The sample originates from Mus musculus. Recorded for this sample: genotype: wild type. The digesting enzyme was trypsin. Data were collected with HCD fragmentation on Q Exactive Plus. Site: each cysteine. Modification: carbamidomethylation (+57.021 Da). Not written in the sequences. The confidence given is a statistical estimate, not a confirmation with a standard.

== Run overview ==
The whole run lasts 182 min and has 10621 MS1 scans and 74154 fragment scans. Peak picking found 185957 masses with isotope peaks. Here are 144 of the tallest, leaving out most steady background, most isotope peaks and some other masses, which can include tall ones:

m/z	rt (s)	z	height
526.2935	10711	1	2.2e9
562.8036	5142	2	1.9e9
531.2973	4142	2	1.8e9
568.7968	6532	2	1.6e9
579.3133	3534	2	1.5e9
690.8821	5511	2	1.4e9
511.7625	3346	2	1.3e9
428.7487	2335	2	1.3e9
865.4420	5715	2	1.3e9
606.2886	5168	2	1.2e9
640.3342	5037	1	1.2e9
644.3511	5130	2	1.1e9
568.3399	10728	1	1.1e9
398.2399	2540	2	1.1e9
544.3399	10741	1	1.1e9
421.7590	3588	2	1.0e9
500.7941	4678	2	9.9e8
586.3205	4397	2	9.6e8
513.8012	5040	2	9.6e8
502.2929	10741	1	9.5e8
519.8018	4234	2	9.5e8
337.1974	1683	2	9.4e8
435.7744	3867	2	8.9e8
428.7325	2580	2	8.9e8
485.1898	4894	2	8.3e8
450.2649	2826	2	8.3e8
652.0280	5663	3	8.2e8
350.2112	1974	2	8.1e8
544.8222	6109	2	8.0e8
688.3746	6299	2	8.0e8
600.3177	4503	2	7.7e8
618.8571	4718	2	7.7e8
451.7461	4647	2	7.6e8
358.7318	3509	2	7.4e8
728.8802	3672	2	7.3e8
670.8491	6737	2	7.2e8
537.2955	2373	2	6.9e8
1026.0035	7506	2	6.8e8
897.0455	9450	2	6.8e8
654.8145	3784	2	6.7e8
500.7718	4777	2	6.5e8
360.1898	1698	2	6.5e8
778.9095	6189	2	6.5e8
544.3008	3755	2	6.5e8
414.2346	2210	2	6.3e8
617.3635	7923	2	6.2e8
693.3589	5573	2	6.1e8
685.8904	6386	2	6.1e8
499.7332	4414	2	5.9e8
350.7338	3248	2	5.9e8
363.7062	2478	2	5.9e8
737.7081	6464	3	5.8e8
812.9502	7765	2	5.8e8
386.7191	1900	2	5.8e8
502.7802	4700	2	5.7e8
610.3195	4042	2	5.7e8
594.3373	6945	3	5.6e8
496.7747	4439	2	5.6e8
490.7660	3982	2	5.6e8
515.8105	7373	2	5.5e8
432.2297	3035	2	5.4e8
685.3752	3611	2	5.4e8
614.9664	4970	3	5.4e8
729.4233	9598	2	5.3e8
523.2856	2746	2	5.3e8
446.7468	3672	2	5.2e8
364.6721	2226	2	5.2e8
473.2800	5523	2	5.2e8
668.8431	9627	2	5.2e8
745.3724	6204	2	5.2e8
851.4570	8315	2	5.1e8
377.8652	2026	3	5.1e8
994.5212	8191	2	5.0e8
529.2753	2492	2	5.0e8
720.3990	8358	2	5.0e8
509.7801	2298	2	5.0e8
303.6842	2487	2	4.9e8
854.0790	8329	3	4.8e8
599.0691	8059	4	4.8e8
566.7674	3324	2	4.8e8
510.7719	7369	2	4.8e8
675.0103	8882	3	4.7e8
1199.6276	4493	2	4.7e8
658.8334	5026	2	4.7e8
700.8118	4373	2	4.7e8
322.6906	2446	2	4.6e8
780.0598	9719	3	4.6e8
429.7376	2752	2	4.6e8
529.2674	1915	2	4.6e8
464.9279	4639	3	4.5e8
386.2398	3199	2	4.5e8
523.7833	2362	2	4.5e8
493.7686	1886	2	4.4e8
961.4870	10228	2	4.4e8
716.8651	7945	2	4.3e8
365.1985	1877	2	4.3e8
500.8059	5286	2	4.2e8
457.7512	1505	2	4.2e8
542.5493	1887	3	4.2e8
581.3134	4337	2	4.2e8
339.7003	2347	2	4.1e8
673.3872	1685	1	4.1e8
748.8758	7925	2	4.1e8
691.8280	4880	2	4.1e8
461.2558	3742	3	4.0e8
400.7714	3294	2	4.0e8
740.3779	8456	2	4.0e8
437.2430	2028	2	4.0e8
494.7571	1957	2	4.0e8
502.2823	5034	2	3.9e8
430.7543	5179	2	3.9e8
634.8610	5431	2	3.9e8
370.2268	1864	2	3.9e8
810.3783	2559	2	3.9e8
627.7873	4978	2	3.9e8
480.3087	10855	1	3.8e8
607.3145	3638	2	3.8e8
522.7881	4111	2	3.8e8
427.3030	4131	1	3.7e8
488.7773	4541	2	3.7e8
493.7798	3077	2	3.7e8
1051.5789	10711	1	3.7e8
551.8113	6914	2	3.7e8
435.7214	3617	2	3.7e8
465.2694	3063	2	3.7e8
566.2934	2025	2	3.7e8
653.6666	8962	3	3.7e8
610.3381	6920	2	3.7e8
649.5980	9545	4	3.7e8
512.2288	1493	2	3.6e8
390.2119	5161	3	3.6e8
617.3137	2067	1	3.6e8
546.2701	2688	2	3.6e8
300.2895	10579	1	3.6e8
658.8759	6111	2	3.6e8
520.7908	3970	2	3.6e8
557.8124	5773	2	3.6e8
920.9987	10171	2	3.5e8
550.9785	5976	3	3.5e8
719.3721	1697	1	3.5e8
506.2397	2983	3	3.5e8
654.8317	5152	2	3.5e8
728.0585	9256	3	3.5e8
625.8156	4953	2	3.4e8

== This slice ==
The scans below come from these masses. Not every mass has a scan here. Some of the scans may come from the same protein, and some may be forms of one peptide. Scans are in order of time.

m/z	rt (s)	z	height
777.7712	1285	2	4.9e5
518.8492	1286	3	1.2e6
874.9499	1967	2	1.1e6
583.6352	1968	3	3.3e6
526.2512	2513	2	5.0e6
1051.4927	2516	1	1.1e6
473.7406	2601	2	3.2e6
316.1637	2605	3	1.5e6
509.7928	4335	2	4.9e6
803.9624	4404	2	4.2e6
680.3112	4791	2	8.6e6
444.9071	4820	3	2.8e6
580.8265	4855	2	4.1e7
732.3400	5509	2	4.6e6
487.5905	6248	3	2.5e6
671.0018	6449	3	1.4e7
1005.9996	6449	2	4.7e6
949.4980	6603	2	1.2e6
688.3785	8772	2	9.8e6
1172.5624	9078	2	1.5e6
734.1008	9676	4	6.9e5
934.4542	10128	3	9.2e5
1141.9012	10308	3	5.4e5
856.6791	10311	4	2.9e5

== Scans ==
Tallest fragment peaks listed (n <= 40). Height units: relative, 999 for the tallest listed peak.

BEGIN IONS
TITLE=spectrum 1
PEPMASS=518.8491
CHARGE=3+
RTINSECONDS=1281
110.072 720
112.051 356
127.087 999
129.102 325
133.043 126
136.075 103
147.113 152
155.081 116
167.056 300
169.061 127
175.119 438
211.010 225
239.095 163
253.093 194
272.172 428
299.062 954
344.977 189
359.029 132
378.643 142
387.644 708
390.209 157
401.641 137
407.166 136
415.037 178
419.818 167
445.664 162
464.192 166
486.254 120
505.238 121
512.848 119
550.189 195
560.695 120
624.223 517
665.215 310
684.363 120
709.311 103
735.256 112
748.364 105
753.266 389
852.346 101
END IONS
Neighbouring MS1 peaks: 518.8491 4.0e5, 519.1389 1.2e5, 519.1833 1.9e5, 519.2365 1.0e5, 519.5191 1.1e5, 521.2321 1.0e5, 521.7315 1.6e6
Peak annotations: 175.119 (y1 +R), 464.192 (y3 +CE), 624.223 (y4 +C), 753.266 (y5 +E), 445.664 (y6^2 +H), 560.695 (y8^2 +DD), 419.818 (y9^3 +H), 550.189 (b5), 665.215 (b6 +D), 401.641 (b7^2 +H), 735.256 (y5-H2O), 155.081 (a2), 512.848 (precursor-H2O^3), 110.072 (immonium H), 133.043 (immonium C(cam))
Peptide call: (pyro)-QADHDDHECCER [firm]
Source protein: Potassium voltage-gated channel subfamily A member 1 (Kcna1, P16388)

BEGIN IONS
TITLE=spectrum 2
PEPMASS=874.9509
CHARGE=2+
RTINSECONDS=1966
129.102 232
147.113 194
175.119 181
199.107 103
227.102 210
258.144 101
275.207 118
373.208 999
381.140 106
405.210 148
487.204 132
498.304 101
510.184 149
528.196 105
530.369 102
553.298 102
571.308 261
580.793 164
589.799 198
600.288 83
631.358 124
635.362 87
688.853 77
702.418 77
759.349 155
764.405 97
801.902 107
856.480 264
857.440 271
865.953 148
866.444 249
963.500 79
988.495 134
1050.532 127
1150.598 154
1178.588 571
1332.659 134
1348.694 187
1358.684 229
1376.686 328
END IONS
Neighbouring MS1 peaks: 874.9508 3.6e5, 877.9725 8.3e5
Peak annotations: 147.113 (y1 +K), 373.208 (y3 +PE), 571.308 (y5 +PT), 857.440 (y8 +ASQ), 498.304 (b4), 635.362 (b5 +H), 764.405 (b6 +E), 963.500 (b8 +QA), 1050.532 (b9 +S), 1178.588 (b10 +Q), 589.799 (b10^2), 1376.686 (b12 +PT), 688.853 (b12^2), 801.902 (b14^2 +PE), 129.102 (y1-H2O), 258.144 (y2-H2O), 553.298 (y5-H2O), 580.793 (b10-H2O^2), 1358.684 (b12-H2O), 1150.598 (a10), 1348.694 (a12), 866.444 (precursor-NH3^2), 199.107 (internal PT), 227.102 (internal PE)
Peptide call: LRVEHEQASQPTPEK [firm]
Source protein: Dystrobrevin alpha (Dtna, Q9D2N4)

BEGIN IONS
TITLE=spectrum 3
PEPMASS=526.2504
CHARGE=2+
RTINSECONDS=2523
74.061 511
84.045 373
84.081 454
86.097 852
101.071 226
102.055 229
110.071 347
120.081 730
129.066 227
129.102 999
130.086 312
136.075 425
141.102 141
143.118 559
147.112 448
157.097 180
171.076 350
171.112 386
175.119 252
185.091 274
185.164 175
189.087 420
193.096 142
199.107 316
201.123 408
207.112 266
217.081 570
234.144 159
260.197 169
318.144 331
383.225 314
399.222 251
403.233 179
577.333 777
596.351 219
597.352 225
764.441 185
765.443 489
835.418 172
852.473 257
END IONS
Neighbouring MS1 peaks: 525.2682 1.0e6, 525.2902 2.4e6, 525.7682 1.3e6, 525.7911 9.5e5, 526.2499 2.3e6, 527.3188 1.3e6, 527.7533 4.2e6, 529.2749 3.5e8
Peak annotations: 147.112 (y1 +K), 260.197 (y2 +I), 577.333 (y5 +PGY), 835.418 (y7 +EE), 217.081 (b2 +TD), 129.102 (y1-H2O), 130.086 (y1-NH3), 74.061 (a1), 189.087 (a2), 318.144 (internal PGY), 84.045 (immonium E-H2O), 84.081 (immonium K-NH3), 86.097 (immonium L/I), 102.055 (immonium E), 136.075 (immonium Y)
Peptide call: TDEEPGYIK [firm]
Source protein: Glutamate receptor ionotropic, NMDA 2B (Grin2b, Q01097)

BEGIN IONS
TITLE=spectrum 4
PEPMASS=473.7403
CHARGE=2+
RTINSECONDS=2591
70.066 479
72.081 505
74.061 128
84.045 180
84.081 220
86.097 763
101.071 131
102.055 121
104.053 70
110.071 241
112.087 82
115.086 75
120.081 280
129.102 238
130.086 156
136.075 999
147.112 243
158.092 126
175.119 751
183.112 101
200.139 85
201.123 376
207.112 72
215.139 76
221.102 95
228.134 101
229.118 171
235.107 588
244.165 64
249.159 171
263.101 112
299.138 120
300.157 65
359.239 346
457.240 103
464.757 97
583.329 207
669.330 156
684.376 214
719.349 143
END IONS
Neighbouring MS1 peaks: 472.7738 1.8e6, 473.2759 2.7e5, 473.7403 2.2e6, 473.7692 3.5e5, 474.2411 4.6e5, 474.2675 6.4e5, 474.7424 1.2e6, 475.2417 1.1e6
Peak annotations: 175.119 (y1 +R), 583.329 (y5), 684.376 (y6 +T), 263.101 (b2 +DF), 158.092 (y1-NH3), 235.107 (a2), 74.061 (immonium T), 86.097 (immonium L/I), 110.071 (immonium H), 112.087 (immonium R-NH3), 120.081 (immonium F)
Peptide call: DFTGTIHR [good]
Source protein: Potassium voltage-gated channel subfamily A member 1 (Kcna1, P16388)

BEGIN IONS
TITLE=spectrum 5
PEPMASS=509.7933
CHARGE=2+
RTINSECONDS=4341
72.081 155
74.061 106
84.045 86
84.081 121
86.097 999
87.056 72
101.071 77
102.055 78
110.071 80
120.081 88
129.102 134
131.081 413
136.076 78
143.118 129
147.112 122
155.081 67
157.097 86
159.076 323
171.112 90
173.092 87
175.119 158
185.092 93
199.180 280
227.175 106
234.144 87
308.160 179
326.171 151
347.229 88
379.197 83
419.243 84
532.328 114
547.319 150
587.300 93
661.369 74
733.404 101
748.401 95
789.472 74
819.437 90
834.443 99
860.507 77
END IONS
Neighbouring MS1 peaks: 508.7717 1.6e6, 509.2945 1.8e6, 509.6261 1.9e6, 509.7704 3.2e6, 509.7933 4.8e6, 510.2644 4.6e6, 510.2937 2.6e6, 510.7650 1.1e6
Peak annotations: 147.112 (y1 +K), 234.144 (y2 +S), 347.229 (y3 +L), 789.472 (y7), 860.507 (y8 +A), 159.076 (b2 +SA), 129.102 (y1-H2O), 131.081 (a2), 84.045 (immonium E-H2O), 84.081 (immonium K-NH3), 86.097 (immonium L/I), 102.055 (immonium E)
Peptide call: SAASELILSK [firm]
Source protein: Calcium-dependent secretion activator 1 (Cadps, Q80TJ1)

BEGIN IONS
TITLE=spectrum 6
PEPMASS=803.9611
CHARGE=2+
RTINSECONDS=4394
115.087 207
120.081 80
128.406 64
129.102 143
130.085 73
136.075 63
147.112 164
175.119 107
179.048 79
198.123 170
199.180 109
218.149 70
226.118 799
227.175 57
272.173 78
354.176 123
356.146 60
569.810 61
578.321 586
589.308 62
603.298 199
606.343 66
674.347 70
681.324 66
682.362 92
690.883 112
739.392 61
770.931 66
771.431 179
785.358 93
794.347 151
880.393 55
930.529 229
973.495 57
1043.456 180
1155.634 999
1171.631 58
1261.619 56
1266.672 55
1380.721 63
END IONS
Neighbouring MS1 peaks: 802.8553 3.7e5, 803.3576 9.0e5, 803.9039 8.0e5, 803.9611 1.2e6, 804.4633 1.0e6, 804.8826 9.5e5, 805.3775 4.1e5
Peak annotations: 147.112 (y1 +K), 218.149 (y2 +A), 606.343 (y6), 930.529 (y10), 1155.634 (y12 +PQ), 578.321 (y12^2), 690.883 (y14^2 +PQ), 227.175 (b2 +IL), 129.102 (y1-H2O), 130.085 (y1-NH3), 569.810 (y12-NH3^2), 1266.672 (y13-NH3), 682.362 (y14-NH3^2), 199.180 (a2), 198.123 (internal PQ-CO), 226.118 (internal PQ), 354.176 (internal QPQ)
Peptide call: ILPQPQGAPVSTTVAK [good]
Source protein: RIMS-binding protein 2 (Rimbp2, Q80U40)

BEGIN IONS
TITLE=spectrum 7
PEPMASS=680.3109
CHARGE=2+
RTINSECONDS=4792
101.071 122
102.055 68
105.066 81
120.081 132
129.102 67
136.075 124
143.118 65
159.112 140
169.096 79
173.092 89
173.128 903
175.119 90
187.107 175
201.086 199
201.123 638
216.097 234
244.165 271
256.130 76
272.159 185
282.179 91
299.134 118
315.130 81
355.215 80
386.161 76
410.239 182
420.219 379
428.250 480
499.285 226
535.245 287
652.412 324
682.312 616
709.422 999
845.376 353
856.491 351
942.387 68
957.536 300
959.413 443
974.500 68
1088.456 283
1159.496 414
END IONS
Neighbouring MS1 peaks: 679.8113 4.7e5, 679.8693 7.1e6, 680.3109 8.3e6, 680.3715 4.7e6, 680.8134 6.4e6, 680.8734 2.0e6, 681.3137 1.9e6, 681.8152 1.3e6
Peak annotations: 175.119 (y1 +R), 420.219 (y4 +STG), 535.245 (y5 +D), 682.312 (y6 +F), 845.376 (y7 +Y), 959.413 (y8 +N), 1088.456 (y9 +E), 1159.496 (y10 +A), 201.123 (b2 +SL), 272.159 (b3 +A), 942.387 (y8-NH3), 173.128 (a2), 244.165 (a3), 173.092 (internal AE-CO), 201.086 (internal AE), 315.130 (internal AEN), 102.055 (immonium E), 120.081 (immonium F), 136.075 (immonium Y)
Peptide call: SLAENYFDSTGR [firm]
Source protein: Glutathione S-transferase LANCL1 (Lancl1, O89112)
Probable second peptide in the scan: VSSQTFPLAPSPK (2+), giving 187.107 (b2), 428.250 (y4), 499.285 (y5), 709.422 (y7), 856.491 (y8), 957.536 (y9)

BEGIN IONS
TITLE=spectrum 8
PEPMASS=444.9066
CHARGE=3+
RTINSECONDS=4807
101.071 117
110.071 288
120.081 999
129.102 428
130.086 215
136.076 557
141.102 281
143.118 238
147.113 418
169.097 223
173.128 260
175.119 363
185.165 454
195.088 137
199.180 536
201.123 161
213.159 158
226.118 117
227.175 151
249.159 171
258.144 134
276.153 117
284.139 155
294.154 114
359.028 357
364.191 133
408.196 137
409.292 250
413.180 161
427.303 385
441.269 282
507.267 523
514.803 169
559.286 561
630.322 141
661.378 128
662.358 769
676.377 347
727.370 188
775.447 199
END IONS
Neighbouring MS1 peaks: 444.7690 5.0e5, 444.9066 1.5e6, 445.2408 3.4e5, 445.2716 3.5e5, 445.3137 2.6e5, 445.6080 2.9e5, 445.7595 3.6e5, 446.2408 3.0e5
Peak annotations: 147.113 (y1 +K), 276.153 (y2 +E), 559.286 (y4 +PW), 630.322 (y5 +A), 727.370 (y6 +P), 364.191 (y6^2), 195.088 (b2 +HG), 294.154 (b3 +V), 507.267 (b6 +VGG), 129.102 (y1-H2O), 130.086 (y1-NH3), 258.144 (y2-H2O), 413.180 (internal PWE), 110.071 (immonium H)
Peptide call: HGVVGGVPAPWEK [firm]
Source protein: Glutamate receptor ionotropic, NMDA 2B (Grin2b, Q01097)

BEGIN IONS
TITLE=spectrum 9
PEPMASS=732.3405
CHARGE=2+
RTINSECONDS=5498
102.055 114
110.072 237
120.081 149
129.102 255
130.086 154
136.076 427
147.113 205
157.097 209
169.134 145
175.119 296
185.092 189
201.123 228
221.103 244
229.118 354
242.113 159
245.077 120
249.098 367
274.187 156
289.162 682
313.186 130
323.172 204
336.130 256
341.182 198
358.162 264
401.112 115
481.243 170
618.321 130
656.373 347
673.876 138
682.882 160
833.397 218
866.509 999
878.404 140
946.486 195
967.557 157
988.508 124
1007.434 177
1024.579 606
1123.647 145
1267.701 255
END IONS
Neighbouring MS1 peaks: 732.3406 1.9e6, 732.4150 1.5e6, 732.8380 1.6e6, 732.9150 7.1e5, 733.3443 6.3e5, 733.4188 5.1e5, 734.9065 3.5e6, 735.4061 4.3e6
Peak annotations: 147.113 (y1 +K), 249.098 (b2 +(pyro)-QH), 336.130 (b3 +S), 129.102 (y1-H2O), 130.086 (y1-NH3), 221.103 (a2), 110.072 (immonium H), 120.081 (immonium F), 136.076 (immonium Y)
Peptide call: (pyro)-QHSYDTFVDLQK [good]
Source protein: Glutamate receptor ionotropic, NMDA 2B (Grin2b, Q01097)
Probable second peptide in the scan: VPGSVGTPLPGVEVR (2+), giving 175.119 (y1), 274.187 (y2), 341.182 (b4), 656.373 (y6), 866.509 (y8), 967.557 (y9), 1024.579 (y10), 1123.647 (y11), 1267.701 (y13)

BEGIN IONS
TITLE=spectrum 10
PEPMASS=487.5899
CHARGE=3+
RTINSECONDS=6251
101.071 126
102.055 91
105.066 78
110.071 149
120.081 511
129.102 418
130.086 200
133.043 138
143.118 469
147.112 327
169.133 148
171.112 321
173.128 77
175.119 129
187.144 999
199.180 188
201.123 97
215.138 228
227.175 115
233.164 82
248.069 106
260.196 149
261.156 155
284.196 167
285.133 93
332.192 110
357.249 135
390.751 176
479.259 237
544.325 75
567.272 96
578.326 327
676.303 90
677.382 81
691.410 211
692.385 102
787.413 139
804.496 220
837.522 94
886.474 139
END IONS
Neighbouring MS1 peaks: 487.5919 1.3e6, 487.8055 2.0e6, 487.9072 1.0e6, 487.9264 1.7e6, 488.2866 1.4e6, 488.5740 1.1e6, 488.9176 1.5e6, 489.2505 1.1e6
Peak annotations: 147.112 (y1 +K), 260.196 (y2 +L), 544.325 (y4 +HF), 787.413 (y6 +NE), 886.474 (y7 +V), 567.272 (y9^2 +SC), 215.138 (b2 +TL), 129.102 (y1-H2O), 130.086 (y1-NH3), 187.144 (a2), 102.055 (immonium E), 110.071 (immonium H), 120.081 (immonium F), 133.043 (immonium C(cam))
Peptide call: TLLSCVNEHFLK [firm]
Source protein: 5'-nucleotidase domain-containing protein 3 (Nt5dc3, Q3UHB1)

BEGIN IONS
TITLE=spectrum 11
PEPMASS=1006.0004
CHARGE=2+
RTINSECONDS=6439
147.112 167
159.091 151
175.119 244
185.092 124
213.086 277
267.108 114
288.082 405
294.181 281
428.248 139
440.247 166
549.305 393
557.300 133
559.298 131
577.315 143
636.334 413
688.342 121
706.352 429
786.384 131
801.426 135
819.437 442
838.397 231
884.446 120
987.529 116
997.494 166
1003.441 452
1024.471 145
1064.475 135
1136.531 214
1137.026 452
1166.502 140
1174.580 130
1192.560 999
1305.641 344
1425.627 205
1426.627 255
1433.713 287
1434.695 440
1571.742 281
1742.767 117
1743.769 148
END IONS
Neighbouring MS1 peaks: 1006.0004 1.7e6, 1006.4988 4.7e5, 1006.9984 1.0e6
Peak annotations: 147.112 (y1 +K), 294.181 (y2 +F), 549.305 (y5 +PSA), 636.334 (y6 +S), 838.397 (y8 +SD), 1024.471 (y9 +W), 1192.560 (y11 +PA), 1305.641 (y12 +L), 1434.695 (y13 +E), 1571.742 (y14 +H), 786.384 (y14^2), 440.247 (b4), 577.315 (b5 +H), 706.352 (b6 +E), 819.437 (b7 +L), 987.529 (b9 +PA), 688.342 (b12^2 +WSD), 559.298 (b5-H2O), 801.426 (b7-H2O), 997.494 (precursor-NH3^2), 185.092 (internal SP), 267.108 (internal HE), 159.091 (immonium W)
Peptide call: TPLQHELPAWSDSPSAFK [firm]
Source protein: 5'-nucleotidase domain-containing protein 3 (Nt5dc3, Q3UHB1)

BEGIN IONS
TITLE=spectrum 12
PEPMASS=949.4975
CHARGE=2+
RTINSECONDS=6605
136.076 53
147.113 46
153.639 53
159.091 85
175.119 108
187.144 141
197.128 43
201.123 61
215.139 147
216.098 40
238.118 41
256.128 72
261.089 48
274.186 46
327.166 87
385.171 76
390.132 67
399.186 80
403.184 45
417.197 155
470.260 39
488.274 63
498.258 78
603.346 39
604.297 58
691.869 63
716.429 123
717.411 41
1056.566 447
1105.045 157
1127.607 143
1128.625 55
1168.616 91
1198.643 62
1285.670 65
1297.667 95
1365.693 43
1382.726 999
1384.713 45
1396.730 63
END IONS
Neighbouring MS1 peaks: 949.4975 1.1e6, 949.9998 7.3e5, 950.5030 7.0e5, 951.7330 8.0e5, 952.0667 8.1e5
Peak annotations: 175.119 (y1 +R), 274.186 (y2 +V), 603.346 (y5 +SLE), 716.429 (y6 +L), 1056.566 (y9 +PQN(deam)), 1127.607 (y10 +A), 1198.643 (y11 +A), 1285.670 (y12 +S), 1382.726 (y13 +P), 691.869 (y13^2), 215.139 (b2 +TL), 417.197 (b4 +SD), 1365.693 (y13-NH3), 197.128 (b2-H2O), 399.186 (b4-H2O), 498.258 (b5-H2O), 187.144 (a2), 201.123 (internal LS), 238.118 (internal PSA-H2O), 256.128 (internal PSA), 327.166 (internal PSAA)
Peptide call: TLSDVPSAAPQN(deam)LSLEVR [fair] / TLSDVPSAAPQ(deam)NLSLEVR [speculative]
Too few site-determining ions to place the modification firmly.
Source protein: Neogenin (Neo1, P97798)

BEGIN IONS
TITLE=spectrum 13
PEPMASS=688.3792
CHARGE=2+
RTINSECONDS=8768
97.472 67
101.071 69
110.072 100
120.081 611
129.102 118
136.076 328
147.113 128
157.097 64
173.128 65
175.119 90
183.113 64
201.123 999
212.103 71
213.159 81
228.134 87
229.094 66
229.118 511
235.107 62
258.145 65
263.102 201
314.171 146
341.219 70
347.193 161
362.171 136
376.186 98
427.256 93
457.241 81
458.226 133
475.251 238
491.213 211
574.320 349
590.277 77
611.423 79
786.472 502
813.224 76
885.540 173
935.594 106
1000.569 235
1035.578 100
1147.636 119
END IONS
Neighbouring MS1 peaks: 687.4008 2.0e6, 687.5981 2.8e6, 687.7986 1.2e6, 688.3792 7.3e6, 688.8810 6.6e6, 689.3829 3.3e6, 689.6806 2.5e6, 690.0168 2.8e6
Peak annotations: 147.113 (y1 +K), 347.193 (y3 +AE), 475.251 (y4 +Q), 574.320 (y5 +V), 786.472 (y7 +VI), 885.540 (y8 +V), 1000.569 (y9 +D), 1147.636 (y10 +F), 229.118 (b2 +DL), 376.186 (b3 +F), 491.213 (b4 +D), 590.277 (b5 +V), 129.102 (y1-H2O), 258.145 (y2-H2O), 457.241 (y4-H2O), 458.226 (y4-NH3), 201.123 (a2), 213.159 (internal VI), 228.134 (internal VQ), 235.107 (internal FD-CO), 263.102 (internal FD), 314.171 (internal DVV), 341.219 (internal IVQ), 362.171 (internal FDV), 427.256 (internal DVVI), 101.071 (immonium Q), 120.081 (immonium F)
Peptide call: DLFDVVIVQAEK [firm]
Source protein: 5'-nucleotidase domain-containing protein 3 (Nt5dc3, Q3UHB1)

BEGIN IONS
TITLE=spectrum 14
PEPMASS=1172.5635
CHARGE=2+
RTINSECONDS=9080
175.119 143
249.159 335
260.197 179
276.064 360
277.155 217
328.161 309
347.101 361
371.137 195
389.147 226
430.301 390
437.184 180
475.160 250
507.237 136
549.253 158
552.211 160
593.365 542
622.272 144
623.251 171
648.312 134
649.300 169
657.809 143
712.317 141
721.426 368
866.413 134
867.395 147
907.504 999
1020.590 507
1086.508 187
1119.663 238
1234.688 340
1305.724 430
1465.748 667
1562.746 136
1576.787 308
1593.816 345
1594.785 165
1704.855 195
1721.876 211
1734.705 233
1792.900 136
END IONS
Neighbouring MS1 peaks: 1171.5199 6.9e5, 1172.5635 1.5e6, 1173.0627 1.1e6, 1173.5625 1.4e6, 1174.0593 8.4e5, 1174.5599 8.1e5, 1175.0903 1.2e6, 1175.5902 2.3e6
Peak annotations: 260.197 (y2 +LK), 430.301 (y4 +GL), 593.365 (y5 +Y), 721.426 (y6 +Q), 907.504 (y7 +W), 1020.590 (y8 +I), 1119.663 (y9 +V), 1234.688 (y10 +D), 1305.724 (y11 +A), 1465.748 (y12 +C), 1593.816 (y13 +Q), 1721.876 (y14 +Q), 1792.900 (y15 +A), 277.155 (b2 +YL), 437.184 (b3 +C), 552.211 (b4 +D), 623.251 (b5 +A), 1576.787 (y13-NH3), 1704.855 (y14-NH3), 1734.705 (b14-NH3), 249.159 (a2), 276.064 (internal CD), 328.161 (internal AQQ), 347.101 (internal CDA), 389.147 (internal LCD), 475.160 (internal CDAQ)
Peptide call: YLCDAQQCADVIWQYGLLK [firm]
Source protein: Glutathione S-transferase LANCL1 (Lancl1, O89112)

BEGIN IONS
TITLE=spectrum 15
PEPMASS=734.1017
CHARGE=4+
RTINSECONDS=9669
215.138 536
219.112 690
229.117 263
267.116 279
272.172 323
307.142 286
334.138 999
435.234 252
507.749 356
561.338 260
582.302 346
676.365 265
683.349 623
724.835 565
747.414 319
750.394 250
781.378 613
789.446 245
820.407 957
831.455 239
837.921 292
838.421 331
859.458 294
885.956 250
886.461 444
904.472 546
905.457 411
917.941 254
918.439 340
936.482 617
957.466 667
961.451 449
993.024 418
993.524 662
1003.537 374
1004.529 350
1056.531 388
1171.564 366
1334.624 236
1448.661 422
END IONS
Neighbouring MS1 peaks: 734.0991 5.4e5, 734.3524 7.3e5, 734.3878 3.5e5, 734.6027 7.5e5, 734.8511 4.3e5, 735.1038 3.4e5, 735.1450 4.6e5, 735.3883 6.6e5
Peak annotations: 272.172 (y2 +PR), 435.234 (y3 +Y), 582.302 (y4 +F), 683.349 (y5 +T), 820.407 (y6 +H), 957.466 (y7 +H), 1056.531 (y8 +V), 1171.564 (y9 +D), 1334.624 (y10 +Y), 1448.661 (y11 +N), 724.835 (y11^2), 781.378 (y12^2 +L), 837.921 (y13^2 +L), 917.941 (y14^2 +C), 961.451 (y15^2 +S), 219.112 (b2 +FA), 334.138 (b3 +D), 229.117 (internal DI), 838.421 (y13^2 M+1), 918.439 (y14^2 M+1)
Peptide call: FADIYMASLSCLLNYDVHHTFYPR [firm]
Source protein: 5'-nucleotidase domain-containing protein 3 (Nt5dc3, Q3UHB1)

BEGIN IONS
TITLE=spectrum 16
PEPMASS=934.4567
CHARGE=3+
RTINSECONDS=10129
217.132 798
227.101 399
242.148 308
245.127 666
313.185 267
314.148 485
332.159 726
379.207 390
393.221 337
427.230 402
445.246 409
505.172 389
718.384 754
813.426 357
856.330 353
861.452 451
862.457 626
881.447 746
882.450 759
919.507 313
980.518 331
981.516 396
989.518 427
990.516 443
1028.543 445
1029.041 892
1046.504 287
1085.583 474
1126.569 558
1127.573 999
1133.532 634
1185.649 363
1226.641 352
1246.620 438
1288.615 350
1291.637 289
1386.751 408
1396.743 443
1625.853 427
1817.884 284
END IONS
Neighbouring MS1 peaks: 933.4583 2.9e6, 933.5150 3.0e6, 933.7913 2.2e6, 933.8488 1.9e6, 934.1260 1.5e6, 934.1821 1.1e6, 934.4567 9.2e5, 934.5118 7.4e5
Peak annotations: 1046.504 (y8), 1133.532 (y9 +S), 1246.620 (y10 +L), 1817.884 (y15), 505.172 (b4-NH3)
Peptide call: QFMDIFSLPEMTLLSCVNEHFLK picked at isotope +2 [tentative] / Q(deam)FMDIFSLPEMTLLSCVNEHFLK picked at isotope +1 [speculative]
The 1 Da shift has two readings: isotope or deamidation.
Source protein: 5'-nucleotidase domain-containing protein 3 (Nt5dc3, Q3UHB1), if the peptide is right

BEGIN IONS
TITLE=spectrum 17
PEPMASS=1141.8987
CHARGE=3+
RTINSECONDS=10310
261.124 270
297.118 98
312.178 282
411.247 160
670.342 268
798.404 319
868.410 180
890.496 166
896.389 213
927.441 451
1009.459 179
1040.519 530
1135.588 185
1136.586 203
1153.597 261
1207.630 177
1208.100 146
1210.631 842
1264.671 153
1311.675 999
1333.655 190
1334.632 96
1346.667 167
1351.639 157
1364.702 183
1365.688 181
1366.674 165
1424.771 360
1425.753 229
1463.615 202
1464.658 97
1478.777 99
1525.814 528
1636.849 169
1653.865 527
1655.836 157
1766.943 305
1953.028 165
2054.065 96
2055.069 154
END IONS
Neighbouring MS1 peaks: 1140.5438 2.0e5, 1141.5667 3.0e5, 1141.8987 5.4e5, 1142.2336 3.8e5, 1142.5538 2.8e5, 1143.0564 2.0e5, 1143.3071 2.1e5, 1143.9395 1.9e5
Peak annotations: 312.178 (y2 +HR), 411.247 (y3 +V), 670.342 (y5 +MQ), 798.404 (y6 +Q), 927.441 (y7 +E), 1040.519 (y8 +L), 1153.597 (y9 +L), 1210.631 (y10 +G), 1311.675 (y11 +T), 1424.771 (y12 +L), 1525.814 (y13 +T), 1653.865 (y14 +Q), 1766.943 (y15 +L), 1953.028 (y16 +W), 2054.065 (y17 +T), 1207.630 (y20^2 +QTM), 261.124 (b2 +IM(ox)), 896.389 (b7), 1009.459 (b8 +I), 1135.588 (y9-H2O), 1136.586 (y9-NH3), 1636.849 (y14-NH3), 2055.069 (y17 M+1)
Peptide call: IM(ox)NTEQYIQTMTWLQTLTGLLEQMQVHR picked at isotope +1 [fair] / IM(ox)NTEQYIQ(deam)TMTWLQTLTGLLEQMQVHR [speculative]
The 1 Da shift has two readings: isotope or deamidation.
Source protein: 5'-nucleotidase domain-containing protein 3 (Nt5dc3, Q3UHB1)

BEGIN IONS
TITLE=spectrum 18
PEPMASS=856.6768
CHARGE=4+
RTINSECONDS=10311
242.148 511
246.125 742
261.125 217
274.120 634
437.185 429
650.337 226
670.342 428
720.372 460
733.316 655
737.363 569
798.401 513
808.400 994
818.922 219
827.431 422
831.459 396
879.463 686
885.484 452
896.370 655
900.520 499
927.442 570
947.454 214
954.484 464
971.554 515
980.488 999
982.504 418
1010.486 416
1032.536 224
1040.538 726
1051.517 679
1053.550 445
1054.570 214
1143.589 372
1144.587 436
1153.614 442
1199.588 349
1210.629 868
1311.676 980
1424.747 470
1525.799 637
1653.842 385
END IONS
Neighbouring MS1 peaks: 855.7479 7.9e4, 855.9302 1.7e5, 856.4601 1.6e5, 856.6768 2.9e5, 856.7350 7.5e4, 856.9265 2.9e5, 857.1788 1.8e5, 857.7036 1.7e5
Peak annotations: 670.342 (y5), 798.401 (y6 +Q), 927.442 (y7 +E), 1040.538 (y8 +L), 1153.614 (y9 +L), 1210.629 (y10 +G), 1311.676 (y11 +T), 1424.747 (y12 +L), 1525.799 (y13 +T), 1653.842 (y14 +Q), 827.431 (y14^2), 1143.589 (y19^2), 261.125 (b2 +IM(ox)), 733.316 (b6), 896.370 (b7 +Y), 818.922 (y14-NH3^2), 242.148 (internal IQ)
Peptide call: IM(ox)NTEQYIQTMTWLQTLTGLLEQMQVHR picked at isotope +1 [good] / IM(ox)NTEQYIQ(deam)TMTWLQTLTGLLEQMQVHR [speculative]
The 1 Da shift has two readings: isotope or deamidation.
Source protein: 5'-nucleotidase domain-containing protein 3 (Nt5dc3, Q3UHB1)

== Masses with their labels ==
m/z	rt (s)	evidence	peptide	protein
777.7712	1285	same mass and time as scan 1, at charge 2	(pyro)-QADHDDHECCER	Kcna1
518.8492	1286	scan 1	(pyro)-QADHDDHECCER	Kcna1
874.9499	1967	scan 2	LRVEHEQASQPTPEK	Dtna
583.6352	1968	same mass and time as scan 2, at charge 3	LRVEHEQASQPTPEK	Dtna
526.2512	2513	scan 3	TDEEPGYIK	Grin2b
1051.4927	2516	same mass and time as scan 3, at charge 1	TDEEPGYIK	Grin2b
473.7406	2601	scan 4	DFTGTIHR	Kcna1
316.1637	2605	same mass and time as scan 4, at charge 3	DFTGTIHR	Kcna1
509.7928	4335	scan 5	SAASELILSK	Cadps
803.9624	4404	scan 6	ILPQPQGAPVSTTVAK	Rimbp2
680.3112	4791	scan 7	SLAENYFDSTGR	Lancl1
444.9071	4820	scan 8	HGVVGGVPAPWEK	Grin2b
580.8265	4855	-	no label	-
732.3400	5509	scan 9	(pyro)-QHSYDTFVDLQK	Grin2b
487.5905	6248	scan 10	TLLSCVNEHFLK	Nt5dc3
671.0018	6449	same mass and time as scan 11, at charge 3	TPLQHELPAWSDSPSAFK	Nt5dc3
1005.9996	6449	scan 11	TPLQHELPAWSDSPSAFK	Nt5dc3
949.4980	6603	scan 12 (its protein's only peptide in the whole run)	TLSDVPSAAPQN(deam)LSLEVR (site uncertain)	Neo1 (rests on one peptide)
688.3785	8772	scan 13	DLFDVVIVQAEK	Nt5dc3
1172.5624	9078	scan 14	YLCDAQQCADVIWQYGLLK	Lancl1
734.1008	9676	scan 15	FADIYMASLSCLLNYDVHHTFYPR	Nt5dc3
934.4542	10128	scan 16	QFMDIFSLPEMTLLSCVNEHFLK picked at isotope +2 (only a guess)	Nt5dc3, if the peptide is right
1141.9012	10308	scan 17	IM(ox)NTEQYIQTMTWLQTLTGLLEQMQVHR picked at isotope +1 (uncertain)	Nt5dc3
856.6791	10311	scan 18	IM(ox)NTEQYIQTMTWLQTLTGLLEQMQVHR picked at isotope +1	Nt5dc3

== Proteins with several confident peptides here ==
- Scans 1 and 4: 2 peptides of Potassium voltage-gated channel subfamily A member 1 (Kcna1, P16388). These scans cover residues 27-38 and 197-204 of its 495 residues.
- Scans 3, 8 and 9: 3 peptides of Glutamate receptor ionotropic, NMDA 2B (Grin2b, Q01097). These scans cover residues 446-454, 1187-1199 and 1301-1312 of its 1482 residues.
- Scans 7 and 14: 2 peptides of Glutathione S-transferase LANCL1 (Lancl1, O89112). These scans cover residues 16-27 and 298-316 of its 399 residues.
- Scans 10, 11, 13, 15, 17 and 18: 5 peptides of 5'-nucleotidase domain-containing protein 3 (Nt5dc3, Q3UHB1). These scans cover residues 223-234, 318-329, 417-444, 494-517 and 519-536 of its 546 residues. Scan 16 may belong here too.